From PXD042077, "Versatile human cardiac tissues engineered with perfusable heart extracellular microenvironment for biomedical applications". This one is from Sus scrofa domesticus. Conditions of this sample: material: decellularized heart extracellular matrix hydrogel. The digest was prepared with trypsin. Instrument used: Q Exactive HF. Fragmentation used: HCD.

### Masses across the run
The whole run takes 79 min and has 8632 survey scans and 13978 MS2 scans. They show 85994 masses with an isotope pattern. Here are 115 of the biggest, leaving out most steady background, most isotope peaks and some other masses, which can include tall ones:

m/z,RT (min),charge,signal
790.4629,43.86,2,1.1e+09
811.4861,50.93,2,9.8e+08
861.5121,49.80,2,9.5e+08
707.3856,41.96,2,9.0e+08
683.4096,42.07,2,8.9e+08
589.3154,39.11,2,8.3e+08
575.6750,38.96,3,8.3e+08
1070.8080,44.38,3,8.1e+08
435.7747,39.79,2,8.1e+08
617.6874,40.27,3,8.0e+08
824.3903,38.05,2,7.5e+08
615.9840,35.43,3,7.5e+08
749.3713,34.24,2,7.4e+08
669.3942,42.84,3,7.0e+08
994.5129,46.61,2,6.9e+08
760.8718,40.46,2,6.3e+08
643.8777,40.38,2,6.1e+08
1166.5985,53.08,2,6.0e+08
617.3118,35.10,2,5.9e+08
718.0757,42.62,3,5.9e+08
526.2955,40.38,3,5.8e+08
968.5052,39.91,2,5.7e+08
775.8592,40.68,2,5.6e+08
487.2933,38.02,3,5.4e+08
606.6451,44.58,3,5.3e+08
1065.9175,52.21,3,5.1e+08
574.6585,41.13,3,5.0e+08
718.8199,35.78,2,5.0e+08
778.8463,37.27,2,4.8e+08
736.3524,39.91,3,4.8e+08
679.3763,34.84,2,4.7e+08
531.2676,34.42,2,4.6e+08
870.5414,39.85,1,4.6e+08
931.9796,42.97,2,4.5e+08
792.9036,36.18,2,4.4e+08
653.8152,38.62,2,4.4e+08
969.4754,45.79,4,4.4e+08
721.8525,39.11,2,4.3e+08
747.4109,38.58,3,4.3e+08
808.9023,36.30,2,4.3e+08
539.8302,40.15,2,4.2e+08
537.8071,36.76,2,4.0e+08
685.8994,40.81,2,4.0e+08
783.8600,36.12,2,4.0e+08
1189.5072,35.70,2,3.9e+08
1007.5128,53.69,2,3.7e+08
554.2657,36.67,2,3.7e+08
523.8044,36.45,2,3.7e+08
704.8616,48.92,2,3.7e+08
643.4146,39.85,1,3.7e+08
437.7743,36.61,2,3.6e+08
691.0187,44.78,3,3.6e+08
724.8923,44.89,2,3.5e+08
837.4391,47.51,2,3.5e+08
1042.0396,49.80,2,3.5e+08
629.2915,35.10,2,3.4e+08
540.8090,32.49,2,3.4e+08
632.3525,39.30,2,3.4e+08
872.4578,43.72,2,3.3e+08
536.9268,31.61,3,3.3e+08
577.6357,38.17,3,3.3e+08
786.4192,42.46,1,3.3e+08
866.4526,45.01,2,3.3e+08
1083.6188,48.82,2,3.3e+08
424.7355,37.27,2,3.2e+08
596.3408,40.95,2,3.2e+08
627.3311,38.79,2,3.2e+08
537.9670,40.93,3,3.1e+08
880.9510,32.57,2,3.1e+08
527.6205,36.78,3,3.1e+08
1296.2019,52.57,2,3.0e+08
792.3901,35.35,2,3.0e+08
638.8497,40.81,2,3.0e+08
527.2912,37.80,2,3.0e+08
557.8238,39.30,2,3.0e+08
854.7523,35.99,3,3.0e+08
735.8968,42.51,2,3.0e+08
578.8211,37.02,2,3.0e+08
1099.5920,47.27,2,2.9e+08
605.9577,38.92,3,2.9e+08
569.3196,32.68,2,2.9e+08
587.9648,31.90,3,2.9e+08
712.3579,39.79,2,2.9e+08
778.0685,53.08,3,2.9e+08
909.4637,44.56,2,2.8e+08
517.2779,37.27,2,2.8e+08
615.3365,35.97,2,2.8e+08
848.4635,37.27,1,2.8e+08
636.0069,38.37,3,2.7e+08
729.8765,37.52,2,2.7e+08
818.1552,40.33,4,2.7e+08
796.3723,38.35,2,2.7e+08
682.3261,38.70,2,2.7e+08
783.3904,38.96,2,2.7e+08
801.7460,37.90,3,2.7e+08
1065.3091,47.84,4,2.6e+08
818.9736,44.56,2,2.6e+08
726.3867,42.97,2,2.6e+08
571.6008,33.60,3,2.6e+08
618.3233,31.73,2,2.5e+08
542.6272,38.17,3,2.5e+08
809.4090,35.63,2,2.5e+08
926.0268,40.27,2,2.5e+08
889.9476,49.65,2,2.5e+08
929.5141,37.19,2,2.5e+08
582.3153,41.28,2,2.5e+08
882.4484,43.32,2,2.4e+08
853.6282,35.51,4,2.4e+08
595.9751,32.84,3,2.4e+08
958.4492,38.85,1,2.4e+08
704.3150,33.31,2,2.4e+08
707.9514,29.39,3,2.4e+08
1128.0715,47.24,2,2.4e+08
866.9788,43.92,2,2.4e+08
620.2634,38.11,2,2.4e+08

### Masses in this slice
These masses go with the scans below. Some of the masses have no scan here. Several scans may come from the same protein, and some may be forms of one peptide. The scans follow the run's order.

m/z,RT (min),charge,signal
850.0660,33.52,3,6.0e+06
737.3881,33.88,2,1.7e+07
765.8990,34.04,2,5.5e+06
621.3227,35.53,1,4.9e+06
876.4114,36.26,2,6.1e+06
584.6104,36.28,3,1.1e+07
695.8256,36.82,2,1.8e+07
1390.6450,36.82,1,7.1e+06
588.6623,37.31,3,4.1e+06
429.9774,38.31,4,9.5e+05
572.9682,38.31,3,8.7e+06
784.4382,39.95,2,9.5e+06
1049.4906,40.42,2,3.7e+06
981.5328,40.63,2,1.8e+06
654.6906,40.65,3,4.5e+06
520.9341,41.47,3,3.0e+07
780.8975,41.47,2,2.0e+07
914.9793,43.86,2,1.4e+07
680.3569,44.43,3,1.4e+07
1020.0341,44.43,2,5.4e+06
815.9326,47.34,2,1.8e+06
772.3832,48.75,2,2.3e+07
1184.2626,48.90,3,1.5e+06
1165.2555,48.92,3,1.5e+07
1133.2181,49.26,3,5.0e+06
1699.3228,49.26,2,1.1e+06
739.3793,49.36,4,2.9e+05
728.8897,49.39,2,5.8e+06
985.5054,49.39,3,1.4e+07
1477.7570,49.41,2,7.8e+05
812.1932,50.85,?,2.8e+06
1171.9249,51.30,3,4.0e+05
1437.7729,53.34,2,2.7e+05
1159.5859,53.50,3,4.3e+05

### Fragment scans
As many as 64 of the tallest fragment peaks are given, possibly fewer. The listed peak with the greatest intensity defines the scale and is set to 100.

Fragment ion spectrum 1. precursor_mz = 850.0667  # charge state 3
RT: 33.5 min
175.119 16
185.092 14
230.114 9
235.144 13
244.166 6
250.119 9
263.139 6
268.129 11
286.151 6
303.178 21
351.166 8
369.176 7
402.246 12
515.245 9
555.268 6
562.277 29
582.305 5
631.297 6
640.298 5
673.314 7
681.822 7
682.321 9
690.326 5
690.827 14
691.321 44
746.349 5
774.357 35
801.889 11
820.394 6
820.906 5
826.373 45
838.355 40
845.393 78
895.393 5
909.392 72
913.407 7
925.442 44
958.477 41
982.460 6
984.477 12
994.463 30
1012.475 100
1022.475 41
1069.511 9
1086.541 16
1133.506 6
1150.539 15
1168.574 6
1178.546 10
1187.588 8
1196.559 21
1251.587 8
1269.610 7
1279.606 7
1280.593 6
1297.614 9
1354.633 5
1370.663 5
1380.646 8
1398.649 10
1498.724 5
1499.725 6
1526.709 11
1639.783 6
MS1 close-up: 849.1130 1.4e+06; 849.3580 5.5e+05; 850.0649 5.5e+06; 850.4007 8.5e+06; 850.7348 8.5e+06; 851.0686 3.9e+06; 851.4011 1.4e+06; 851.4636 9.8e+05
Fragment ions: y1 +R 175.12; y2 +Q 303.18; y3 +V 402.25; y4 +C[Carbamidomethyl] 562.28; y5 +E 691.32; y6 +M[Oxidation] 838.36; y7 +A 909.39; y8 +L 1022.48; y9 +Q 1150.54; y10 +T 1251.59; b2 +VY 263.14; b4 +YR 582.31; b6 +ED 826.37; b7 +V 925.44; b8 +S 1012.48; b9^2+ +P 555.27; b10 +S 1196.56; b11 +T 1297.61; b12 +T 1398.65; b13 +Q 1526.71; b14 +L 1639.78; y2-NH3 286.15; y5-H2O 673.31; y6-CH4SO 774.36; y7-CH4SO 845.39; y8-CH4SO 958.48; y9-CH4SO 1086.54; y9-NH3 1133.51; y10-CH4SO 1187.59; b8-H2O 994.46; b10-H2O 1178.55; b11-H2O 1279.61; b11-H2O^2+ 640.30; b12-H2O 1380.65; b12-H2O^2+ 690.83; a2 235.14; a8 984.48; a11 1269.61; a12 1370.66; a13 1498.72; int SP 185.09; int TQ 230.11; int PSTTQ 515.25; a13 M+1 1499.73
Sequences that fit:
1. VYYREDVSPSTTQLAM[Oxidation]EC[Carbamidomethyl]VQR (confidence 99%)
Protein: Nidogen-1 (A0A8D0Z7S0)

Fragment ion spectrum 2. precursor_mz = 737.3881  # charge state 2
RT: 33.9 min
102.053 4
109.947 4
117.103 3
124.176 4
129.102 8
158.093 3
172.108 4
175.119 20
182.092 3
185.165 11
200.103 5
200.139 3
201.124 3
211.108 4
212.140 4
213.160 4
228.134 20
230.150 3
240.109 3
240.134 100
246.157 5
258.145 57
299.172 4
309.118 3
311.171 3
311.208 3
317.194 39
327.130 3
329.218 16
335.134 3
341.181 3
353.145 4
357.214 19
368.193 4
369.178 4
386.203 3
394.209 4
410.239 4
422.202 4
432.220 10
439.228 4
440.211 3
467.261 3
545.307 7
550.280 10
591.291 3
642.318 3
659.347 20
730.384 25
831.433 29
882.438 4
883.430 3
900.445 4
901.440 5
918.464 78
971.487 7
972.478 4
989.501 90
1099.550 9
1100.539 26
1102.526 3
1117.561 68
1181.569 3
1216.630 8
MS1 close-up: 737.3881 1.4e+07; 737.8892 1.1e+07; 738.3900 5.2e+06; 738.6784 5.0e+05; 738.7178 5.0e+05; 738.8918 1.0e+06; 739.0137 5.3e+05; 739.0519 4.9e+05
Fragment ions: y1 +R 175.12; y2 +A 246.16; y3 +A 317.19; y4 +D 432.22; y5 +L 545.31; y6 +N 659.35; y7 +A 730.38; y8 +T 831.43; y9 +S 918.46; y10 +A 989.50; y11 +Q 1117.56; y12 +V 1216.63; b3 +GSL 258.15; b4 +V 357.21; y1-NH3 158.09; y6-NH3 642.32; y9-NH3 901.44; y10-H2O 971.49; y10-NH3 972.48; y11-H2O 1099.55; y11-NH3 1100.54; y11-H2O^2+ 550.28; b3-H2O 240.13; b5-H2O 467.26; a3 230.15; a4 329.22; int QA-CO 172.11; int LV-CO 185.17; int QA 200.10; int VQ-CO 200.14; int SL 201.12; int LV 213.16; int VQ 228.13; int VQA 299.17; int VQAS 386.20
Sequences that fit:
1. GSLVQASTANLDAAR (confidence 99%)
Protein: Inter-alpha-trypsin inhibitor heavy chain H1 (ITIH1, Q29052)

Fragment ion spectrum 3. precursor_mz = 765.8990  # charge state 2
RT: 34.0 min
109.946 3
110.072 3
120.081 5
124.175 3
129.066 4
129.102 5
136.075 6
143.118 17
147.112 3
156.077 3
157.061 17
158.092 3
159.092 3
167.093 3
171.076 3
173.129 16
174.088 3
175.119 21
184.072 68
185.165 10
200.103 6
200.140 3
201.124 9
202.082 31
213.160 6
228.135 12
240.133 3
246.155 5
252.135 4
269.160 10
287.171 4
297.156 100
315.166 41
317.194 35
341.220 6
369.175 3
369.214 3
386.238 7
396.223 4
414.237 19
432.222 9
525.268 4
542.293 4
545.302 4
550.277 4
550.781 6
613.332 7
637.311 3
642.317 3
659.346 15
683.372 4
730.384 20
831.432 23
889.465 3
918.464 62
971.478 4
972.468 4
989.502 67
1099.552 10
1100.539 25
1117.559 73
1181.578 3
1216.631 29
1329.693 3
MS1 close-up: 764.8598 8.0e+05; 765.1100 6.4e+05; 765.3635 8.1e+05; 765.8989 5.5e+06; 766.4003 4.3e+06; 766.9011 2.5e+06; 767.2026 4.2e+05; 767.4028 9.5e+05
Against scan 2, this peptide measures about 57.02 Da heavier. Recurring here: scan 2's y5, y6, y7, y8, y9, y10, y11 and y12. Moved by the same mass: that scan's b3 to 315.17, b4 to 414.24.
Fragment ions: y1 +R 175.12; y2 +A 246.16; y3 +A 317.19; y4 +D 432.22; y5 +L 545.30; y6 +N 659.35; y7 +A 730.38; y8 +T 831.43; y9 +S 918.46; y10 +A 989.50; y11 +Q 1117.56; y12 +V 1216.63; b2 +[Carbamidomethyl]-GS 202.08; b3 +L 315.17; b4 +V 414.24; b5 +Q 542.29; b6 +A 613.33; y1-NH3 158.09; y6-NH3 642.32; y10-NH3 972.47; y11-NH3 1100.54; y11-H2O^2+ 550.28; b2-H2O 184.07; b3-H2O 297.16; b4-H2O 396.22; b5-NH3 525.27; a2 174.09; a3 287.17; a4 386.24; int SL-CO 173.13; int LV-CO 185.17; int QA 200.10; int VQ-CO 200.14; int SL 201.12; int LV 213.16; int VQ 228.14; int LVQ 341.22; y11-H2O^2+ M+1 550.78
Sequences that fit:
1. [Carbamidomethyl]-GSLVQASTANLDAAR (confidence 70%)
Protein: Inter-alpha-trypsin inhibitor heavy chain H1 (ITIH1, Q29052), if the peptide is right

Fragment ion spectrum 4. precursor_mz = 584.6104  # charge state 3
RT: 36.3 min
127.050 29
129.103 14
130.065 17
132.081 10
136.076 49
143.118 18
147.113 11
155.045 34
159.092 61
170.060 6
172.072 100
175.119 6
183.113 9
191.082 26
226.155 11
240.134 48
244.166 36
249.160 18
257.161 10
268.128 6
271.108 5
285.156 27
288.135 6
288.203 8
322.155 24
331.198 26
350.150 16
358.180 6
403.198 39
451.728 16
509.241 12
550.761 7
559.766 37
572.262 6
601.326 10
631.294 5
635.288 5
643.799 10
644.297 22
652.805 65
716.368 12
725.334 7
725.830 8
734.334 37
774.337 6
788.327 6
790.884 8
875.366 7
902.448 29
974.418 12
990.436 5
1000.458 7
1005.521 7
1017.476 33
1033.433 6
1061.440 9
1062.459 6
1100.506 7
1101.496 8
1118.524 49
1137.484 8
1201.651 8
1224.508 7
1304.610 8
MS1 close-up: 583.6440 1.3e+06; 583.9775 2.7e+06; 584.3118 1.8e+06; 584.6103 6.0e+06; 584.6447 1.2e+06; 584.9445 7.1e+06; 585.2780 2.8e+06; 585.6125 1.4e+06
Fragment ions: y1 +K 147.11; y2 +P 244.17; y3 +S 331.20; y6 +NRD 716.37; y7 +W 902.45; y7^2+ 451.73; y8 +D 1017.48; y8^2+ 509.24; y9 +T 1118.52; y9^2+ 559.77; y10 +W 1304.61; y10^2+ 652.81; y11^2+ +Y 734.33; y12^2+ +L 790.88; b2 +GN 172.07; b3 +L 285.16; y1-H2O 129.10; y2-H2O 226.16; y8-NH3 1000.46; y9-H2O 1100.51; y9-NH3 1101.50; y9-H2O^2+ 550.76; y10-H2O^2+ 643.80; y10-NH3^2+ 644.30; y11-H2O^2+ 725.33; y11-NH3^2+ 725.83; b2-NH3 155.05; b3-NH3 268.13; a3 257.16; int WT 288.14; int YW-CO 322.16; int YW 350.15; int DWNR 572.26; Y immonium 136.08; W immonium 159.09
Sequences that fit:
1. GNLYWTDWNRDSPK (confidence 99%)
Protein: Nidogen-1 (A0A8D0Z7S0)

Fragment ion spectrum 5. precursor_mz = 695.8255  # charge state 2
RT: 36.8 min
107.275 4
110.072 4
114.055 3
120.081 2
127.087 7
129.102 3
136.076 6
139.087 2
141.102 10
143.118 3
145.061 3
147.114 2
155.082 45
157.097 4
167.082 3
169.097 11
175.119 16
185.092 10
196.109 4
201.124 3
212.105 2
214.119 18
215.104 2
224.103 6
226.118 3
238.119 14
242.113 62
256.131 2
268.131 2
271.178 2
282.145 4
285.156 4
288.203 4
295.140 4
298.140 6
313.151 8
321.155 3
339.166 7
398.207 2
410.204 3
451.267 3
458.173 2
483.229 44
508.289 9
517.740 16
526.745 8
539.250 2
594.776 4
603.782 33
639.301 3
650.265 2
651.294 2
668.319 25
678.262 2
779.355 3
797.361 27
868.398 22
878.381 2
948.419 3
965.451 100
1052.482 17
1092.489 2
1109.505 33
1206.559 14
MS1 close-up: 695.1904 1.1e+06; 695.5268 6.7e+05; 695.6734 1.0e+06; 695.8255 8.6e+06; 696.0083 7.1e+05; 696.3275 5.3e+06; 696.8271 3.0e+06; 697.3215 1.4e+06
Fragment ions: y1 +R 175.12; y2 +I 288.20; y3 +Y 451.27; y4 +G 508.29; y5 +C[Carbamidomethyl] 668.32; y6 +E 797.36; y7 +A 868.40; y8 +P 965.45; y8^2+ 483.23; y9 +S 1052.48; y9^2+ 526.75; y10 +G 1109.51; y11 +P 1206.56; y11^2+ 603.78; y12^2+ +A 639.30; b1 +[Acetyl]-A 114.06; b2 +A 185.09; b3 +P 282.15; b4 +G 339.17; y2-NH3 271.18; y5-NH3 651.29; y6-H2O 779.36; y8-NH3 948.42; y9-H2O^2+ 517.74; y11-H2O^2+ 594.78; b2-H2O 167.08; b4-H2O 321.16; a2 157.10; int PG-CO 127.09; int AP-CO 141.10; int GS 145.06; int PG 155.08; int AP 169.10; int PGS-H2O 224.10; int APG 226.12; int SPA-H2O 238.12; int PGS 242.11; int SPA 256.13; int PAE 298.14; int APGS 313.15; int PGSPA 410.20; int PAEC[Carbamidomethyl] 458.17; int PGSPAE 539.25; Y immonium 136.08
Sequences that fit:
1. [Acetyl]-AAPGSPAEC[Carbamidomethyl]GYIR (confidence 99%)
Protein: Plakophilin-2 (A0A8D1DS23)

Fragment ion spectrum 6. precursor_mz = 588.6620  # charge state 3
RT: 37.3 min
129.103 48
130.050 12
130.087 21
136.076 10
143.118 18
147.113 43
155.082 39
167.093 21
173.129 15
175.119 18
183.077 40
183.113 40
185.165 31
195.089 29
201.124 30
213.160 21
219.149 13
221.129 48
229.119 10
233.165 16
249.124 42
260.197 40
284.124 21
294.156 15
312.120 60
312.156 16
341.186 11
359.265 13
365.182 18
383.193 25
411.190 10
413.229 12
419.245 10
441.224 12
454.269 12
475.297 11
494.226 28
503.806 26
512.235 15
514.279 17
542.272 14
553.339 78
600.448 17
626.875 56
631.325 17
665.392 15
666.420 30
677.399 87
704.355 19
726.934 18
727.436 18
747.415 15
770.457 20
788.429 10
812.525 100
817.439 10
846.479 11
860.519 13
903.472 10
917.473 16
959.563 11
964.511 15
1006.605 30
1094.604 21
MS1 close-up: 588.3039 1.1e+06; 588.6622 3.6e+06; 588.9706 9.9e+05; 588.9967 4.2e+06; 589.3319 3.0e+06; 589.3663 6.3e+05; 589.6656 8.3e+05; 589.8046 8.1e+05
Fragment ions: y1 +K 147.11; y2 +I 260.20; y3 +V 359.27; y5 +KL 600.45; y7 +PD 812.53; y8^2+ +H 475.30; y9 +G 1006.61; y9^2+ 503.81; y10^2+ +V 553.34; y11^2+ +F 626.88; y12^2+ +T 677.40; y13^2+ +V 726.93; b2 +[Gln->pyro-Glu]-QA 183.08; b3 +E 312.12; b4 +V 411.19; b5 +T 512.24; y1-H2O 129.10; y1-NH3 130.09; b5-H2O 494.23; a2 155.08; a3 284.12; a4 383.19; int GH-CO 167.09; int VT-CO 173.13; int VT-H2O 183.11; int LV-CO 185.17; int GH 195.09; int VT 201.12; int LV 213.16; int TF-CO 221.13; int EV 229.12; int TF 249.12; int VGH 294.16; int FVGH 441.22; int PDKL 454.27; int PDKLVI 666.42; y13^2+ M+1 727.44
Sequences that fit:
1. [Gln->pyro-Glu]-QAEVTFVGHPDKLVIK (confidence 99%)
Protein: Nidogen-1 (A0A8D0Z7S0)

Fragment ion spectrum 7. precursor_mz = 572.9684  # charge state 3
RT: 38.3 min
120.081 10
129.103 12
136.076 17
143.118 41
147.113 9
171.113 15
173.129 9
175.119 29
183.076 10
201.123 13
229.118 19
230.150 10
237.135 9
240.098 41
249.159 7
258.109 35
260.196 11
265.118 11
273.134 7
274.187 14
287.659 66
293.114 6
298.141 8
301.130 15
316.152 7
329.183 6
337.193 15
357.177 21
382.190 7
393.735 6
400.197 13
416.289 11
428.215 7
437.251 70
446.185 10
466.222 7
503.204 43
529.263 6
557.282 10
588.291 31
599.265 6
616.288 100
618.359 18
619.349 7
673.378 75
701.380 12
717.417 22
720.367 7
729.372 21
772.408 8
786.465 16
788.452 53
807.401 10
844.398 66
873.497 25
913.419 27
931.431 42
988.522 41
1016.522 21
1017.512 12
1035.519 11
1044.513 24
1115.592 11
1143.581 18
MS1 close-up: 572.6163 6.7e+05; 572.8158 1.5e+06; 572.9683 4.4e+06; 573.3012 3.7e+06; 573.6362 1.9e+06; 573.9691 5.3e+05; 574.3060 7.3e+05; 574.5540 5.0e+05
Fragment ions: y1 +R 175.12; y2 +V 274.19; y3 +Y 437.25; y4^2+ +H 287.66; y5 +V 673.38; y5^2+ 337.19; y6 +L 786.47; y6^2+ 393.74; y7 +S 873.50; y8 +D 988.52; b3 +RC[Carbamidomethyl]E 446.19; b4 +G 503.20; b5 +L 616.29; b6 +I 729.37; b7 +D 844.40; b8 +S 931.43; b8^2+ 466.22; b9 +L 1044.51; b10 +V 1143.58; y4-NH3 557.28; b5-NH3 599.27; b8-H2O 913.42; a5 588.29; a6 701.38; a9 1016.52; a10 1115.59; int GL-CO 143.12; int GL 171.11; int SL-CO 173.13; int SL 201.12; int ID 229.12; int VH 237.14; int HY-CO 273.13; int IDS-H2O 298.14; int HY 301.13; int IDS 316.15; int VHY 400.20; Y immonium 136.08
Sequences that fit:
1. RC[Carbamidomethyl]EGLIDSLVHYVR (confidence 99%)
Protein: Plakophilin-2 (A0A8D1DS23)

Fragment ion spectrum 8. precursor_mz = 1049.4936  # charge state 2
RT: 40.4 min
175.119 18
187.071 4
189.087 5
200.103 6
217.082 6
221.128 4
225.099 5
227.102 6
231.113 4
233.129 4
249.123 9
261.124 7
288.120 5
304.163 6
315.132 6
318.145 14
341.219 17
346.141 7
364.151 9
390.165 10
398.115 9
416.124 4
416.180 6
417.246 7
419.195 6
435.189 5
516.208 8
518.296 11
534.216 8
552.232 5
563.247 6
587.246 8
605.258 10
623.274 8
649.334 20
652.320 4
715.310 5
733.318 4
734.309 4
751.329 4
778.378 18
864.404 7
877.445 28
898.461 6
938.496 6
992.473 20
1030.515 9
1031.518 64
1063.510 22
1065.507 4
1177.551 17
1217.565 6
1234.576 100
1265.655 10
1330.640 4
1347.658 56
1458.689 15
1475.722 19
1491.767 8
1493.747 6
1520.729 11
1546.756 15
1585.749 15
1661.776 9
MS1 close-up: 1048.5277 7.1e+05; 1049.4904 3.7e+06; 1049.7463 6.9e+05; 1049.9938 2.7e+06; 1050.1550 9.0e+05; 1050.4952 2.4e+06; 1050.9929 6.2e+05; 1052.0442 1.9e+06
Fragment ions: y1 +R 175.12; y2 +E 304.16; y3 +L 417.25; y4 +T 518.30; y5 +M 649.33; y6 +E 778.38; y7 +V 877.45; y8 +D 992.47; y9 +A 1063.51; y10 +N 1177.55; y11 +G 1234.58; y12 +L 1347.66; y13 +Q 1475.72; y14 +A 1546.76; y15 +D 1661.78; b2 +ST 189.09; b5 +FTD 552.23; b6 +A 623.27; b7 +Q 751.33; b8 +L 864.40; y12-NH3 1330.64; y13-NH3 1458.69; b3-H2O 318.15; b4-H2O 419.20; b5-H2O 534.22; b6-H2O 605.26; b7-H2O 733.32; int DA 187.07; int AQ 200.10; int TD 217.08; int TF-CO 221.13; int TF-H2O 231.11; int TF 249.12; int TDA 288.12; int DAQ 315.13; int FTD-H2O 346.14; int FTD 364.15; int TDAQ 416.18; int FTDA 435.19
Sequences that fit:
1. STFTDAQLGNADVEMTLER (confidence 99%)
Protein: Plakophilin-2 (A0A8D1DS23)

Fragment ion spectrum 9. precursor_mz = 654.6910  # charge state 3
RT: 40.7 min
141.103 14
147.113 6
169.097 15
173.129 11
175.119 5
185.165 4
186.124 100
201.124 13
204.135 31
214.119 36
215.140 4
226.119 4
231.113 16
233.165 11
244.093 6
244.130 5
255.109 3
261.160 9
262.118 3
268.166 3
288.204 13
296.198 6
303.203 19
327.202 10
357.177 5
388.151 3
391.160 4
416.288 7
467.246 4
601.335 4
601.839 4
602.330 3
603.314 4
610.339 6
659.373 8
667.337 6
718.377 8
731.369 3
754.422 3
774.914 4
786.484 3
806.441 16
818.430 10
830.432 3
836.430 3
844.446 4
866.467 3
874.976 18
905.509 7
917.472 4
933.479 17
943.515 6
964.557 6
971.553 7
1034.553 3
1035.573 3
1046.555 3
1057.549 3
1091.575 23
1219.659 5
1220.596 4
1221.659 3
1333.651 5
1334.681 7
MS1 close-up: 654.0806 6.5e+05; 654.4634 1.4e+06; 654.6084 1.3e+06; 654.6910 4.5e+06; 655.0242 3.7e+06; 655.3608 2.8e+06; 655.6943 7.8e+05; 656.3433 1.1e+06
Fragment ions: y1 +K 147.11; y2 +G 204.14; y3 +V 303.20; y4 +L 416.29; y6 +NE 659.37; y7 +F 806.44; y8 +V 905.51; y9 +E 1034.55; y10 +G 1091.58; y11 +K 1219.66; y11^2+ 610.34; y13^2+ +TD 718.38; y14^2+ +L 774.91; y15^2+ +S 818.43; y16^2+ +L 874.98; b2 +NV 214.12; b3 +L 327.20; b10 1057.55; b15^2+ 830.43; y11-H2O^2+ 601.34; y16-NH3^2+ 866.47; a2 186.12; int LS-CO 173.13; int LS 201.12; int LT 215.14; int NE 244.09; int DK 244.13; int FN 262.12; int NEL 357.18; int FNE 391.16; y11-H2O^2+ M+1 601.84
Sequences that fit:
1. NVLSLTDKGEVFNELVGK (confidence 99%)
Protein: Integrin beta-1 (ITGB1, Q9GLP0)

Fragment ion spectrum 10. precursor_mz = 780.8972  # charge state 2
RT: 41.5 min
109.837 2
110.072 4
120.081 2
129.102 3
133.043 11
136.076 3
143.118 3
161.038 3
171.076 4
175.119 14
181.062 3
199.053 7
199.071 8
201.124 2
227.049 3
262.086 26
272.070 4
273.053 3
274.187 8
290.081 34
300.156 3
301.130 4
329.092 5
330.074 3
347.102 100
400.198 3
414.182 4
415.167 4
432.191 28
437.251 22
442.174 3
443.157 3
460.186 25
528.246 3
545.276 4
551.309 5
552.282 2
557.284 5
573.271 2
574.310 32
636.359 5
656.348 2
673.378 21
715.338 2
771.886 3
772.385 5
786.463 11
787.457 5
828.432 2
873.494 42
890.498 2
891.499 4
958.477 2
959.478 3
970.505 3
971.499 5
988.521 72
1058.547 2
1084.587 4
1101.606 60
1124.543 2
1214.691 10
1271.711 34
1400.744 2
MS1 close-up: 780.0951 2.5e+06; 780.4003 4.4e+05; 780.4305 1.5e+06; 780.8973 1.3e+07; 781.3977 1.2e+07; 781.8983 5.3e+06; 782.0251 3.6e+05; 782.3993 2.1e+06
Against scan 7, this peptide measures about 156.10 Da lighter. Recurring here: scan 7's y1, y2, y3, y5, y6, y7 and y8. Moved by the same mass: that scan's b3 to 290.08 (b2 here), b4 to 347.10 (b3 here), b5 to 460.19 (b4 here), b6 to 573.27 (b5 here).
Fragment ions: y1 +R 175.12; y2 +V 274.19; y3 +Y 437.25; y4 +H 574.31; y5 +V 673.38; y6 +L 786.46; y7 +S 873.49; y8 +D 988.52; y9 +I 1101.61; y9^2+ 551.31; y10 +L 1214.69; y11 +G 1271.71; y11^2+ 636.36; y12 +E 1400.74; b2 +C[Carbamidomethyl]E 290.08; b3 +G 347.10; b4 +L 460.19; b5 +I 573.27; b10 1124.54; y4-NH3 557.28; y5-NH3 656.35; y8-H2O 970.51; y8-NH3 971.50; y9-NH3 1084.59; b2-H2O 272.07; b3-H2O 329.09; b4-H2O 442.17; a1 133.04; a2 262.09; a4 432.19; a5 545.28; precursor-H2O^2+ 771.89; precursor-NH3^2+ 772.39; int SL 201.12; int EGL 300.16; int HY 301.13; int VHY 400.20; H immonium 110.07; Y immonium 136.08
Sequences that fit:
1. C[Carbamidomethyl]EGLIDSLVHYVR (confidence 99%)
Protein: Plakophilin-2 (A0A8D1DS23)

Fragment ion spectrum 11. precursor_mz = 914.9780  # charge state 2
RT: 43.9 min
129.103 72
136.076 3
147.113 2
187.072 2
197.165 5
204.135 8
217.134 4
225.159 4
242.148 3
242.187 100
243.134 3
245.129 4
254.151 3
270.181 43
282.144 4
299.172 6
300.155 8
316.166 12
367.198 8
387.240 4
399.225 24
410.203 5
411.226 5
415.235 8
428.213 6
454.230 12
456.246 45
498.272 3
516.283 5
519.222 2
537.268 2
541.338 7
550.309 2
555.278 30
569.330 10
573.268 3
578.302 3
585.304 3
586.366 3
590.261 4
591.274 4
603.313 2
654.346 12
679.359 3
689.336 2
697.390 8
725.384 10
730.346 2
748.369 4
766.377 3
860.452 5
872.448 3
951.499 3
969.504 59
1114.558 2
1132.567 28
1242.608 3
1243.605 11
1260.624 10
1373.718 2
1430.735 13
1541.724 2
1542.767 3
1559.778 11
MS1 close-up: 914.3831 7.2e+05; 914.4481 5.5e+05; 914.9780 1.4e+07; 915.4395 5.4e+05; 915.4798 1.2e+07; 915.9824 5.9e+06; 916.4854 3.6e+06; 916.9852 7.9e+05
Fragment ions: y1 +K 147.11; y2 +G 204.14; y3 +Y 367.20; y4 +S 454.23; y5 +T 555.28; y6 +V 654.35; y7 +A 725.38; y8 +F 872.45; y9 +P 969.50; y10 +Y 1132.57; y11 +Q 1260.62; y12 +L 1373.72; y13 +G 1430.74; y14 +E 1559.78; b2 +[Carbamidomethyl]-VL 270.18; b3 +E 399.23; b4 +G 456.25; b5 +L 569.33; b6 +Q 697.39; b7 +Y 860.45; y5-H2O 537.27; y8-NH3^2+ 428.21; y9-H2O 951.50; y10-H2O 1114.56; y11-H2O 1242.61; y11-NH3 1243.61; a1 129.10; a2 242.19; a5 541.34; int EG 187.07; int PF-CO 217.13; int LQ 242.15; int LE 243.13; int PF 245.13; int LEG-H2O 282.14; int GLQ 299.17; int LEG 300.16; int PFA 316.17; int PFAV 415.24; int PFAVT 516.28; int PFAVTS 603.31; Y immonium 136.08
Sequences that fit:
1. [Carbamidomethyl]-VLEGLQYPFAVTSYGK (confidence 75%)
Protein: Nidogen-1 (A0A8D0Z7S0), if the peptide is right

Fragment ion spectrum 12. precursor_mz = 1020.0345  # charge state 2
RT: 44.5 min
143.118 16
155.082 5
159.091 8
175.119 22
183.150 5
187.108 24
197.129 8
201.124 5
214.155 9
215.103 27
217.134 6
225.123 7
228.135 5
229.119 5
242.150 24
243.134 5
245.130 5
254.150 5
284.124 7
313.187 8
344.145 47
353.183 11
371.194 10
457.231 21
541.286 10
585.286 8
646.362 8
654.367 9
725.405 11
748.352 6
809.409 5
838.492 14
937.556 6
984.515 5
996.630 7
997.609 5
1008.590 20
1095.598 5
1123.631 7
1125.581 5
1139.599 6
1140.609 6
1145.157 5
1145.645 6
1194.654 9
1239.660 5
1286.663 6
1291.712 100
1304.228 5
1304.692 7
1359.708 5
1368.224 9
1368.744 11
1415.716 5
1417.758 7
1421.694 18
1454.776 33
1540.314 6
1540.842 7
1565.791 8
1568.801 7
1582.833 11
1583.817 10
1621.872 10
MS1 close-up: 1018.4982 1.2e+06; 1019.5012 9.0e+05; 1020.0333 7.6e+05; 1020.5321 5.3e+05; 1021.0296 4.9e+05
Fragment ions: y1 +R 175.12; y4 +TQH 541.29; y5 +L 654.37; y6 +A 725.41; y7 +L 838.49; y8 +V 937.56; y9 +A 1008.59; y10 +D 1123.63; y11 +A 1194.65; y12 +P 1291.71; y12^2+ 646.36; y13 +Y 1454.78; y14 +Q 1582.83; b2 +DV 215.10; b3 +E 344.15; b4 +L 457.23; b5 +Q 585.29; b6 +Y 748.35; y14-NH3 1565.79; a2 187.11; int VE-CO 201.12; int LQ-CO 214.16; int EL-H2O 225.12; int VE 229.12; int LQ 242.15; int EL 243.13; int PAD 284.12; int ELQ-H2O 353.18; int ELQ 371.19
Sequences that fit:
1. DVELQYPADAVLALTQHR (confidence 99%)
Protein: Inter-alpha-trypsin inhibitor heavy chain H1 (ITIH1, Q29052)

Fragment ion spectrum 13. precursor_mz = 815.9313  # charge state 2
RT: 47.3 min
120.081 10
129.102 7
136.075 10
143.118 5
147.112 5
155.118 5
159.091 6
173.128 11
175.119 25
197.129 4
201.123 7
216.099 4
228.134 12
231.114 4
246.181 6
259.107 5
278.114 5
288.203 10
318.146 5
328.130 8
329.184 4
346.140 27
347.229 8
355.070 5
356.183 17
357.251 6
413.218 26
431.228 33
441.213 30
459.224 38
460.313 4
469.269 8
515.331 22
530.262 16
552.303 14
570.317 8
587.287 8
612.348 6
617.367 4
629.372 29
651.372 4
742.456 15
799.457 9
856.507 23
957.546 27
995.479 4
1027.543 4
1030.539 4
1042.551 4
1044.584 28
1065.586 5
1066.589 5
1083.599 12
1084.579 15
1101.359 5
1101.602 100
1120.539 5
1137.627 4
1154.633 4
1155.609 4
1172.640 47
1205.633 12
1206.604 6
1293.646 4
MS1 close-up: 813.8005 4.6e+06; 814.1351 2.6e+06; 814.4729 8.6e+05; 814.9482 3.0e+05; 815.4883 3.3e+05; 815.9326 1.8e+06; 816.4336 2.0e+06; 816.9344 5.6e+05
Fragment ions: y1 +R 175.12; y2 +L 288.20; y5 +GGL 515.33; y6 +N 629.37; y7 +L 742.46; y8 +N 856.51; y9 +T 957.55; y10 +S 1044.58; y11 +G 1101.60; y12 +A 1172.64; b2 +[Gln->pyro-Glu]-QF 259.11; b3 +S 346.14; b4 +L 459.22; b5 +A 530.26; b6 +G 587.29; y6-NH3 612.35; y10-NH3 1027.54; y11-H2O 1083.60; y11-NH3 1084.58; y12-H2O 1154.63; y12-NH3 1155.61; b3-H2O 328.13; b4-H2O 441.21; a2 231.11; a3 318.15; a4 431.23; int SL-CO 173.13; int SL 201.12; int TN 216.10; int NL 228.13; int TNL 329.18; F immonium 120.08
Sequences that fit:
1. [Gln->pyro-Glu]-QFSLAGSTNLNGGLLR (confidence 99%)
Protein: Inter-alpha-trypsin inhibitor heavy chain H1 (ITIH1, Q29052)

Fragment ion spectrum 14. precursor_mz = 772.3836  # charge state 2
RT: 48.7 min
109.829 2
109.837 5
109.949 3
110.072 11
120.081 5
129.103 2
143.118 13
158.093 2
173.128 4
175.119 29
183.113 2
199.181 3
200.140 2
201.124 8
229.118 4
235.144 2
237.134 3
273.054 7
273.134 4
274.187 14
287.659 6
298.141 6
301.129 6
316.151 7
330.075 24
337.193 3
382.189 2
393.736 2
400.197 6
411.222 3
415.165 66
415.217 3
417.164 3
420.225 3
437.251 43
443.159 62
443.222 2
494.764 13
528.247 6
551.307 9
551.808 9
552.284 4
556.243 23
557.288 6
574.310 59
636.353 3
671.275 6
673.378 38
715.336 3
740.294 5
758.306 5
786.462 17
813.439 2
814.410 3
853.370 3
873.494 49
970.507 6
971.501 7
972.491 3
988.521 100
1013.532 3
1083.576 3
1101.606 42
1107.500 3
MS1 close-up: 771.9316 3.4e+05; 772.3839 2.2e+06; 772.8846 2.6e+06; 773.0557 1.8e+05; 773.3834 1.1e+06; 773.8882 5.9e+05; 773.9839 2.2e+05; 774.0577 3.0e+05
Against scan 10, this peptide measures about 17.03 Da lighter. Recurring here: scan 10's y4, y5, y6, y7, y8, y9, y9^2+ and y11^2+. Moved by the same mass: that scan's b2 to 273.05, b3 to 330.08, b4 to 443.16, b5 to 556.24.
Fragment ions: y1 +R 175.12; y2 +V 274.19; y3 +Y 437.25; y4 +H 574.31; y5 +V 673.38; y6 +L 786.46; y6^2+ 393.74; y7 +S 873.49; y8 +D 988.52; y8^2+ 494.76; y9 +I 1101.61; y9^2+ 551.31; y11^2+ +GL 636.35; b2 +C[Pyro-carbamidomethyl]E 273.05; b3 +G 330.08; b4 +L 443.16; b5 +I 556.24; b6 +D 671.28; b7 +S 758.31; y1-NH3 158.09; y3-NH3 420.23; y4-NH3 557.29; y8-H2O 970.51; y8-NH3 971.50; b7-H2O 740.29; b8-H2O 853.37; a4 415.17; a5 528.25; int SL-CO 173.13; int SL-H2O 183.11; int SL 201.12; int ID 229.12; int VH 237.13; int HY-CO 273.13; int IDS-H2O 298.14; int HY 301.13; int IDS 316.15; int VHY 400.20; int DSLV 415.22; H immonium 110.07; y9^2+ M+1 551.81
Sequences that fit:
1. C[Pyro-carbamidomethyl]EGLIDSLVHYVR (confidence 75%)
Protein: Plakophilin-2 (A0A8D1DS23), if the peptide is right

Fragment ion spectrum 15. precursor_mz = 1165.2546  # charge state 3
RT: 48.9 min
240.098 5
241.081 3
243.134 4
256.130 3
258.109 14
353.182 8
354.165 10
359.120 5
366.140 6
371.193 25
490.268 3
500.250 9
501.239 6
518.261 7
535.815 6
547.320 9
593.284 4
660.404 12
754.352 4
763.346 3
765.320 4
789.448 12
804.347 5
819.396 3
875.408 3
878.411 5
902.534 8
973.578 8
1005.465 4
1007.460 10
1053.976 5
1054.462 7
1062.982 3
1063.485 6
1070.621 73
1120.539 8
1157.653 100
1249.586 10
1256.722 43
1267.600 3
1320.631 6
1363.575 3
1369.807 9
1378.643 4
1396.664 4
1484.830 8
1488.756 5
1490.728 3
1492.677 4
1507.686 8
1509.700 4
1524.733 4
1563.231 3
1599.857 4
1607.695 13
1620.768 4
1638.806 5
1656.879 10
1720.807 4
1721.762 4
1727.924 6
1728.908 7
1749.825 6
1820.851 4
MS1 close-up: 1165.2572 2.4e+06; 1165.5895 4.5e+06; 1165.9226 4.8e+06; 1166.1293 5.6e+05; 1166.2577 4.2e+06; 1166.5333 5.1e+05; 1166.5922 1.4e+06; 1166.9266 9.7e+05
Fragment ions: y5 547.32; y6 +L 660.40; y7 +E 789.45; y8 +L 902.53; y9 +A 973.58; y10 +P 1070.62; y10^2+ 535.82; y11 +S 1157.65; y12 +V 1256.72; y13 +L 1369.81; y14 +D 1484.83; y15 +D 1599.86; y16 +G 1656.88; y17 +A 1727.92; y29^2+ 1488.76; b2 +QE 258.11; b3 +L 371.19; b4 +F 518.26; b7 +PFG 819.40; b19^2+ 1005.47; b20^2+ +D 1062.98; b2-H2O 240.10; b2-NH3 241.08; b3-H2O 353.18; b3-NH3 354.17; b4-H2O 500.25; b4-NH3 501.24; b13-NH3 1378.64; b14-NH3 1507.69; b14-NH3^2+ 754.35; b15-NH3 1620.77; b16-NH3 1749.83; b16-NH3^2+ 875.41; b17-NH3 1820.85; b20-H2O^2+ 1053.98; b20-NH3^2+ 1054.46; a4 490.27; int EL 243.13; int SPA 256.13; int AGDD 359.12; int PFGPGH 593.28; b20^2+ M+1 1063.49
Sequences that fit:
1. QELFPFGPGHGDLELEAGDDLVSPALELSTALR (confidence 99%)
Protein: Nidogen-1 (A0A8D0Z7S0)

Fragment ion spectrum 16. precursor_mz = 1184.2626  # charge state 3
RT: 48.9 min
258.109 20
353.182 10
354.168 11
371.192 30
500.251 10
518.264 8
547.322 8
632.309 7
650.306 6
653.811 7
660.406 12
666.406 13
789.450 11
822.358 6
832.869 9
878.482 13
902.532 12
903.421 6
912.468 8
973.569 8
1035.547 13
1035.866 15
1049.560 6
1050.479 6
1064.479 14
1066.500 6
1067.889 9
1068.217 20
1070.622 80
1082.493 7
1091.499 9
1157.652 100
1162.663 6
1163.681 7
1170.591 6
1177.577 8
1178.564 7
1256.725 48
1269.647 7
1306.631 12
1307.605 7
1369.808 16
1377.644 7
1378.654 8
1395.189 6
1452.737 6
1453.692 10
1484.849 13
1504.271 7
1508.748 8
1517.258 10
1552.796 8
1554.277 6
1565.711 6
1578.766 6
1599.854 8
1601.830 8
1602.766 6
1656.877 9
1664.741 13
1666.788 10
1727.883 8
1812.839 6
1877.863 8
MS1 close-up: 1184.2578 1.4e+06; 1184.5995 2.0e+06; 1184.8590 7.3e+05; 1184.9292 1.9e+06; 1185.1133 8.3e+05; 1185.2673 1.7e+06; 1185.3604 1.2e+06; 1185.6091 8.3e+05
Fragment ions: y5 547.32; y6 +L 660.41; y7 +E 789.45; y8 +L 902.53; y9 +A 973.57; y10 +P 1070.62; y11 +S 1157.65; y12 +V 1256.73; y13 +L 1369.81; y14 +D 1484.85; y15 +D 1599.85; y16 +G 1656.88; y27^2+ 1395.19; y29^2+ +PF 1517.26; b2 +QE 258.11; b3 +L 371.19; b4 +F 518.26; b20^2+ 1091.50; y29-NH3^2+ 1508.75; b3-H2O 353.18; b3-NH3 354.17; b4-H2O 500.25; b16-H2O^2+ 903.42; b17-NH3 1877.86; b20-H2O^2+ 1082.49; int PFGPGH[Carbamidomethyl] 650.31
Sequences that fit:
1. QELFPFGPGH[Carbamidomethyl]GDLELEAGDDLVSPALELSTALR (confidence 35%)
2. QELFPFGPGHGDLE[Carbamidomethyl]LEAGDDLVSPALELSTALR (confidence 20%)
3. QELFPFGPGHGDLELE[Carbamidomethyl]AGDDLVSPALELSTALR (confidence 15%)
The doubt is over which residue is modified.
Protein: Nidogen-1 (A0A8D0Z7S0), if the peptide is right

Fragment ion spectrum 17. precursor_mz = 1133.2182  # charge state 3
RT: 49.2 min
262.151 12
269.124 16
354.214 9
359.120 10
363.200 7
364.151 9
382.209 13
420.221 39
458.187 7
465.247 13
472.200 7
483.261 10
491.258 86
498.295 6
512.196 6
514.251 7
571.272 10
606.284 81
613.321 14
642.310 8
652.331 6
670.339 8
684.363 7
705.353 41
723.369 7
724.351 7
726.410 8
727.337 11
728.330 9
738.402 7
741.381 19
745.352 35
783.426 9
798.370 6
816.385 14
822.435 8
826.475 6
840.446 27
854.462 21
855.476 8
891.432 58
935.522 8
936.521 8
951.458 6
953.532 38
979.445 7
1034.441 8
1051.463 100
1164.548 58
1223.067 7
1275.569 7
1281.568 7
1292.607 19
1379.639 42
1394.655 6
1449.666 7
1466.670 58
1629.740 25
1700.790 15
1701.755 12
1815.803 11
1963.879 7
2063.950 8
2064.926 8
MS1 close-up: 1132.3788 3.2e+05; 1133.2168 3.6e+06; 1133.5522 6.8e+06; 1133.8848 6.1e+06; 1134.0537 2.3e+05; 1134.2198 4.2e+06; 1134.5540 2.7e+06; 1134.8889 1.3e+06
Fragment ions: y2 +SR 262.15; y3 +T 363.20; y4 +G 420.22; y5 +A 491.26; y6 +D 606.28; y7 +V 705.35; y8 +W 891.43; y9 +C[Carbamidomethyl] 1051.46; y10 +L 1164.55; y11 +Q 1292.61; y12 +S 1379.64; y13 +S 1466.67; y14 +Y 1629.74; y16 +DA 1815.80; y22^2+ 1223.07; b6 670.34; b7 +L 783.43; b8 +G 840.45; b9 +L 953.53; y9-NH3 1034.44; y11-NH3 1275.57; b6-H2O 652.33; b8-H2O 822.44; b9-H2O 935.52; int PNG 269.12; int QDD 359.12; int TFD 364.15; int GLPN 382.21; int VQDD 458.19; b9-H2O M+1 936.52
Sequences that fit:
1. VLVQDDLGLPNGLTFDAYSSQLC[Carbamidomethyl]WVDAGTSR (confidence 99%)
Protein: Nidogen-1 (A0A8D0Z7S0)

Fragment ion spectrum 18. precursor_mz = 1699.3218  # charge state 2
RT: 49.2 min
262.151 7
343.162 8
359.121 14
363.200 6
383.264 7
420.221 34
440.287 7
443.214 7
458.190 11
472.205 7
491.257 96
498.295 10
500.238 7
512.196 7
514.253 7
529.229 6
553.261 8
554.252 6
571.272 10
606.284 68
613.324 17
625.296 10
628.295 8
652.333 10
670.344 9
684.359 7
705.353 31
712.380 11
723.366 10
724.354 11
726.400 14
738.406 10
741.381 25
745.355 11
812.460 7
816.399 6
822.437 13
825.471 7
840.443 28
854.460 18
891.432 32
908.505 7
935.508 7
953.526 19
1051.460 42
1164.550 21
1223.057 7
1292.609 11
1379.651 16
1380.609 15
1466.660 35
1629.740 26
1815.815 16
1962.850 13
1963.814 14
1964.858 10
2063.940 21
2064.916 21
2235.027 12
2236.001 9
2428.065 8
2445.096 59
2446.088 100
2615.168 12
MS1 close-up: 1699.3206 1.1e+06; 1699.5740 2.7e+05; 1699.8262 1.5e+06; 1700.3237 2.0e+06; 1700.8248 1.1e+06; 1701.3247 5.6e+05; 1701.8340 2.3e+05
Same neutral mass as scan 17, at another charge and at about the same time. Recurring here: that scan's y9, y10, y11, y12, y13, y14, y16 and y22^2+.
Fragment ions: y2 +SR 262.15; y3 +T 363.20; y4 +G 420.22; y5 +A 491.26; y6 +D 606.28; y7 +V 705.35; y8 +W 891.43; y9 +C[Carbamidomethyl] 1051.46; y10 +L 1164.55; y11 +Q 1292.61; y12 +S 1379.65; y13 +S 1466.66; y14 +Y 1629.74; y16 +DA 1815.82; y17 +F 1962.85; y18 +T 2063.94; y22 2445.10; y22^2+ 1223.06; y24 +GL 2615.17; b4 440.29; b6 +DD 670.34; b8 +LG 840.44; b9 +L 953.53; y22-NH3 2428.07; b6-H2O 652.33; b8-H2O 822.44; b9-H2O 935.51; int VQD 343.16; int QDD 359.12; int VQDD 458.19; int QDDL 472.21; y22 M+1 2446.09
Sequences that fit:
1. VLVQDDLGLPNGLTFDAYSSQLC[Carbamidomethyl]WVDAGTSR (confidence 99%)
Protein: Nidogen-1 (A0A8D0Z7S0)

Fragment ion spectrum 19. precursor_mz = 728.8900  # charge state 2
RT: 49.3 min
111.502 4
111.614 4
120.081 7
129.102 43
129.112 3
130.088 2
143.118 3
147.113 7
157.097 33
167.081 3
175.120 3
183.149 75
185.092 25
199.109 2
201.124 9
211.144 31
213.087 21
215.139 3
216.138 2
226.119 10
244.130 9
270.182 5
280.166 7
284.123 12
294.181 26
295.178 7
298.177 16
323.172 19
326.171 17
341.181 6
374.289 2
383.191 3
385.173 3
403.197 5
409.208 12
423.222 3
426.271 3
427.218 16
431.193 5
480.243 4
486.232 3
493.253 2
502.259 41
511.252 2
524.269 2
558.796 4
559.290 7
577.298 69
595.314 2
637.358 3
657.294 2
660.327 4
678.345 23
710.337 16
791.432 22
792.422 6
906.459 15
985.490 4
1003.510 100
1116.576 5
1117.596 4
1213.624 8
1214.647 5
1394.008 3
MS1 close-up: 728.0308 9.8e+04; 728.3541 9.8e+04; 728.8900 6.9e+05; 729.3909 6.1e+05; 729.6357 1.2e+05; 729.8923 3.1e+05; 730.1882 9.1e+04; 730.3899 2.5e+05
Fragment ions: none made
Sequences that fit: unassigned

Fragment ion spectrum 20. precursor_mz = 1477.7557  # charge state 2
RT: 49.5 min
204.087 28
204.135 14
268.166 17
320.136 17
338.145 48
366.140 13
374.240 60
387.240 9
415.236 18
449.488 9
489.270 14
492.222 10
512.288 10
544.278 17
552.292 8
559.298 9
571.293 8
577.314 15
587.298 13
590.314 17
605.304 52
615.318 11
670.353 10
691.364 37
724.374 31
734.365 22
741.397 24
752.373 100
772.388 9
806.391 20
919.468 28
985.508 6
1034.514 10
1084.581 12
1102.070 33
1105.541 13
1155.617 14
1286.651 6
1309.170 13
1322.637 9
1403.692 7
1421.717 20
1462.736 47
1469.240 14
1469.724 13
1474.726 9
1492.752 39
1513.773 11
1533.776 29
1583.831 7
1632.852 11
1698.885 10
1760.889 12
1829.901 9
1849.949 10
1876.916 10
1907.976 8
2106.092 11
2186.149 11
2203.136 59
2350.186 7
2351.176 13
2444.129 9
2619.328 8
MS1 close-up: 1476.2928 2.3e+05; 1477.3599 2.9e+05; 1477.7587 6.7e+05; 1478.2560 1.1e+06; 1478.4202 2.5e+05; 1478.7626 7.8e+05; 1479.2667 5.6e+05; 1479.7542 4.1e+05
Fragment ions: y2 +GK 204.14; y4 +GL 374.24; y5 +D 489.27; y6 +T 590.31; y7 +T 691.36; y8 +D 806.39; y9 +L 919.47; y10 +D 1034.51; y11 +A 1105.54; y14 +PFL 1462.74; y15 +A 1533.78; y16 +V 1632.85; y18 +GA 1760.89; y19 +F 1907.98; y21 +PT 2106.09; y22 +P 2203.14; y22^2+ 1102.07; y23 +F 2350.19; y26^2+ +PGL 1309.17; b3 +EAH 338.15; b5 +PG 492.22; b6 +L 605.30; b7 +F 752.37; b13 1322.64; b14 +V 1421.72; b15 +A 1492.75; b18 +PFL 1849.95; b3-H2O 320.14; b6-H2O 587.30; b7-H2O 734.37; b14-H2O 1403.69; b15-H2O 1474.73; a7 724.37; precursor-NH3^2+ 1469.24; int PGL 268.17; int PGLF 415.24; int PGLFP 512.29; int PFLAD 544.28; y23 M+1 2351.18
Sequences that fit:
1. EAHPGLFPPTFGAVAPFLADLDTTDGLGK (confidence 99%)
Protein: Nidogen-1 (A0A8D0Z7S0)

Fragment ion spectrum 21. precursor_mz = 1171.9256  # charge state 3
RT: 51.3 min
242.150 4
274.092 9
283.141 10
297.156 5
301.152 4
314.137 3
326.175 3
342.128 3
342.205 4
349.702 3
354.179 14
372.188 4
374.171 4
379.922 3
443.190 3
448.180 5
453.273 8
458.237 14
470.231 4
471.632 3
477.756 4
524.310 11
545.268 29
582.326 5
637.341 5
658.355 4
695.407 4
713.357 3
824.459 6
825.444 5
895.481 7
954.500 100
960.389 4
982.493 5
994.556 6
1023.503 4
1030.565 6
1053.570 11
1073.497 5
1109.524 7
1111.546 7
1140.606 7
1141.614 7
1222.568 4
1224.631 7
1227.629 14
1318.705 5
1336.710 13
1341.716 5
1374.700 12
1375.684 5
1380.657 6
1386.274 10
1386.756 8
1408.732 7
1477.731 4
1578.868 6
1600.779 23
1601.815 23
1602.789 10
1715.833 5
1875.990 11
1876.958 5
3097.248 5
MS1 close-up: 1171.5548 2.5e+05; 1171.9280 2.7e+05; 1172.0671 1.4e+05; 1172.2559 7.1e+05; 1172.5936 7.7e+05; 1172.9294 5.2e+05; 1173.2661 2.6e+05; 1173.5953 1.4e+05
Fragment ions: y4 458.24; y5 +S 545.27; y6 +I 658.36; y9 +PAQ 954.50; y9^2+ 477.76; y10 +V 1053.57; y11 +S 1140.61; y12 +S 1227.63; y13 +F 1374.70; y15 +PE 1600.78; b3 +[Carbamidomethyl]-AAT 301.15; b4 +A 372.19; b6 +PL 582.33; b7 +L 695.41; b8 +E 824.46; b9 +A 895.48; b10 +V 994.56; b13 +DNL 1336.71; b3-H2O 283.14; b4-H2O 354.18; b13-H2O 1318.71; b15-NH3 1477.73; int QI 242.15; int PAQ 297.16; int SPE 314.14; int PEF 374.17; int PLLE 453.27; int PLLEA 524.31; y11 M+1 1141.61
Sequences that fit:
1. [Carbamidomethyl]-AATAPLLEAVDNLSAFASNPEFSSVPAQISPEGR (confidence 70%)
Protein: Talin-1 (A0A480QBY4), if the peptide is right

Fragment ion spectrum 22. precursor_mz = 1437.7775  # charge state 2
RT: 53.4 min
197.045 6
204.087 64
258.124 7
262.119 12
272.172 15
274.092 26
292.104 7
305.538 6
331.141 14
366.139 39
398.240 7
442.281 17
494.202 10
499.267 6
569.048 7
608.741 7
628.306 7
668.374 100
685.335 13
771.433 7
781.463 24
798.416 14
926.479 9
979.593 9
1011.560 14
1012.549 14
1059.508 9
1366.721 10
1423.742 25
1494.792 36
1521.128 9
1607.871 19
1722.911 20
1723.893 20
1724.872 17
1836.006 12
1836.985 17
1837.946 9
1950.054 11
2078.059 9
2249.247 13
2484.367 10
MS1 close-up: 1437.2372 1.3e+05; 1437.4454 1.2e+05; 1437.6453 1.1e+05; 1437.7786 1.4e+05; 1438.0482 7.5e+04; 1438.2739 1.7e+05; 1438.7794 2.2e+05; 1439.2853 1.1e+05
Fragment ions: y2 +PR 272.17; y4 +GL 442.28; y6 +PE 668.37; y7 +I 781.46; y9 +TE 1011.56; y12 +NQL 1366.72; y13 +G 1423.74; y14 +A 1494.79; y15 +I 1607.87; y16 +D 1722.91; y17 +L 1836.01; b2 +AW 258.12; b6 628.31; b7 +G 685.34; b8 +L 798.42; b9 +Q 926.48
Sequences that fit:
1. AWADLAGLQLLDIAGNQLTEIPEGLPR (confidence 99%)
Protein: Podocan (PODN, A0A8D1Y9A2)

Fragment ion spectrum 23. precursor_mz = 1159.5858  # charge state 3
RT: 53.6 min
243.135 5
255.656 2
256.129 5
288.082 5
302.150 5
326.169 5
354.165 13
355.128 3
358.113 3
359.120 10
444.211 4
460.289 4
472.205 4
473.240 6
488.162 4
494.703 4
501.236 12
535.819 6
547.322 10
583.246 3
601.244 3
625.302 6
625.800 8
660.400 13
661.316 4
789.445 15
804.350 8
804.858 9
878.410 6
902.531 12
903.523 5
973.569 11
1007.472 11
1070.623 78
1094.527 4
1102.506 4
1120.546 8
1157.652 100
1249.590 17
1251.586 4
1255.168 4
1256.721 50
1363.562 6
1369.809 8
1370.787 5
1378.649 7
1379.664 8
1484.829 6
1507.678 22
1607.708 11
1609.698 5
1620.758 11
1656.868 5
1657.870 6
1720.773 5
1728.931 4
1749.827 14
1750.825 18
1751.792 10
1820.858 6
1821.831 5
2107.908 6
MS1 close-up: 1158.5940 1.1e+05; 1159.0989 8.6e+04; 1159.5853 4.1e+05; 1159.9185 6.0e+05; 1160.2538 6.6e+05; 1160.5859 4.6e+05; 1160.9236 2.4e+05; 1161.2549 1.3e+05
Against scan 15, the neutral mass is about 17.01 Da lighter. Recurring here: that scan's y9, y10, y10^2+, y11, y12, y13, y14 and y16.
Fragment ions: y4 460.29; y5 +S 547.32; y6 +L 660.40; y7 +E 789.45; y8 +L 902.53; y9 +A 973.57; y10 +P 1070.62; y10^2+ 535.82; y11 +S 1157.65; y12 +V 1256.72; y13 +L 1369.81; y14 +D 1484.83; y16 +GD 1656.87; b3 +[Gln->pyro-Glu]-QEL 354.17; b4 +F 501.24; b13 1378.65; b14 +E 1507.68; b15 +L 1620.76; b16 +E 1749.83; b17 +A 1820.86; b20 +GDD 2107.91; b21-NH3^2+ 1102.51; a3 326.17; a4 473.24; int EL 243.14; int SPA 256.13; int GDD 288.08; int PFG 302.15; int AGDD 359.12; b13 M+1 1379.66; y16 M+1 1657.87; b16 M+1 1750.83
Sequences that fit:
1. [Gln->pyro-Glu]-QELFPFGPGHGDLELEAGDDLVSPALELSTALR (confidence 99%)
Protein: Nidogen-1 (A0A8D0Z7S0)

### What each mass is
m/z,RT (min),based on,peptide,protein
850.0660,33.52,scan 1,VYYREDVSPSTTQLAM[Oxidation]EC[Carbamidomethyl]VQR,Nidogen-1 (A0A8D0Z7S0)
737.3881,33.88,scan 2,GSLVQASTANLDAAR,ITIH1
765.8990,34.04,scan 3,[Carbamidomethyl]-GSLVQASTANLDAAR (uncertain),"ITIH1, if the peptide is right"
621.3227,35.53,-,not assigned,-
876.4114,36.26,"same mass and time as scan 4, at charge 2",GNLYWTDWNRDSPK,Nidogen-1 (A0A8D0Z7S0)
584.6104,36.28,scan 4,GNLYWTDWNRDSPK,Nidogen-1 (A0A8D0Z7S0)
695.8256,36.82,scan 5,[Acetyl]-AAPGSPAEC[Carbamidomethyl]GYIR,Plakophilin-2 (A0A8D1DS23)
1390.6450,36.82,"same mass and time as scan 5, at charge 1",[Acetyl]-AAPGSPAEC[Carbamidomethyl]GYIR,Plakophilin-2 (A0A8D1DS23)
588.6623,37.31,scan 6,[Gln->pyro-Glu]-QAEVTFVGHPDKLVIK,Nidogen-1 (A0A8D0Z7S0)
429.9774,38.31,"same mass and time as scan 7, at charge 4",RC[Carbamidomethyl]EGLIDSLVHYVR,Plakophilin-2 (A0A8D1DS23)
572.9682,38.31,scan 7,RC[Carbamidomethyl]EGLIDSLVHYVR,Plakophilin-2 (A0A8D1DS23)
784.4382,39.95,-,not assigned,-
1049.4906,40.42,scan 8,STFTDAQLGNADVEMTLER,Plakophilin-2 (A0A8D1DS23)
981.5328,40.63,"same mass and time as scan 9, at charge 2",NVLSLTDKGEVFNELVGK,ITGB1
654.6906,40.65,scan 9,NVLSLTDKGEVFNELVGK,ITGB1
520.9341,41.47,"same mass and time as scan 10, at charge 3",C[Carbamidomethyl]EGLIDSLVHYVR,Plakophilin-2 (A0A8D1DS23)
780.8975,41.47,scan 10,C[Carbamidomethyl]EGLIDSLVHYVR,Plakophilin-2 (A0A8D1DS23)
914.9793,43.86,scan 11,[Carbamidomethyl]-VLEGLQYPFAVTSYGK (uncertain),"Nidogen-1 (A0A8D0Z7S0), if the peptide is right"
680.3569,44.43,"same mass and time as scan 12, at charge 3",DVELQYPADAVLALTQHR,ITIH1
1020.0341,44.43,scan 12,DVELQYPADAVLALTQHR,ITIH1
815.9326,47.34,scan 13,[Gln->pyro-Glu]-QFSLAGSTNLNGGLLR,ITIH1
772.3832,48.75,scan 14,C[Pyro-carbamidomethyl]EGLIDSLVHYVR (uncertain),"Plakophilin-2 (A0A8D1DS23), if the peptide is right"
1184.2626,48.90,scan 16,QELFPFGPGH[Carbamidomethyl]GDLELEAGDDLVSPALELSTALR (only a guess),"Nidogen-1 (A0A8D0Z7S0), if the peptide is right"
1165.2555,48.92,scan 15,QELFPFGPGHGDLELEAGDDLVSPALELSTALR,Nidogen-1 (A0A8D0Z7S0)
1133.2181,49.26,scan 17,VLVQDDLGLPNGLTFDAYSSQLC[Carbamidomethyl]WVDAGTSR,Nidogen-1 (A0A8D0Z7S0)
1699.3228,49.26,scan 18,VLVQDDLGLPNGLTFDAYSSQLC[Carbamidomethyl]WVDAGTSR,Nidogen-1 (A0A8D0Z7S0)
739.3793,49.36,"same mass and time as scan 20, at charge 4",EAHPGLFPPTFGAVAPFLADLDTTDGLGK,Nidogen-1 (A0A8D0Z7S0)
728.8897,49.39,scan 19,not assigned,-
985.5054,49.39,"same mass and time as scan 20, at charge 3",EAHPGLFPPTFGAVAPFLADLDTTDGLGK,Nidogen-1 (A0A8D0Z7S0)
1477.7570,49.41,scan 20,EAHPGLFPPTFGAVAPFLADLDTTDGLGK,Nidogen-1 (A0A8D0Z7S0)
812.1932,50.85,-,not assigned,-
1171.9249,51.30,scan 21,[Carbamidomethyl]-AATAPLLEAVDNLSAFASNPEFSSVPAQISPEGR (uncertain),"Talin-1 (A0A480QBY4), if the peptide is right"
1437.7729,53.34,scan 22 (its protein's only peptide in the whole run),AWADLAGLQLLDIAGNQLTEIPEGLPR,PODN (rests on one peptide)
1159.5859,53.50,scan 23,[Gln->pyro-Glu]-QELFPFGPGHGDLELEAGDDLVSPALELSTALR,Nidogen-1 (A0A8D0Z7S0)

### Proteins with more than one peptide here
- Scans 1, 4, 6, 15, 17, 18, 20 and 23: 6 peptides of Nidogen-1 (A0A8D0Z7S0). These scans cover residues 32-64, 91-140, 516-531, 1070-1083 and 1096-1126 of its 1241 residues. Scans 11 and 16 may belong here too.
- Scans 2, 12 and 13: 3 peptides of Inter-alpha-trypsin inhibitor heavy chain H1 (ITIH1, Q29052). These scans cover residues 334-348, 353-368 and 474-491 of its 902 residues. Scan 3 may belong here too.
- Scans 5, 7, 8 and 10: 4 peptides of Plakophilin-2 (A0A8D1DS23). These scans cover residues 2-14, 332-350 and 529-542 of its 831 residues. Scan 14 may belong here too.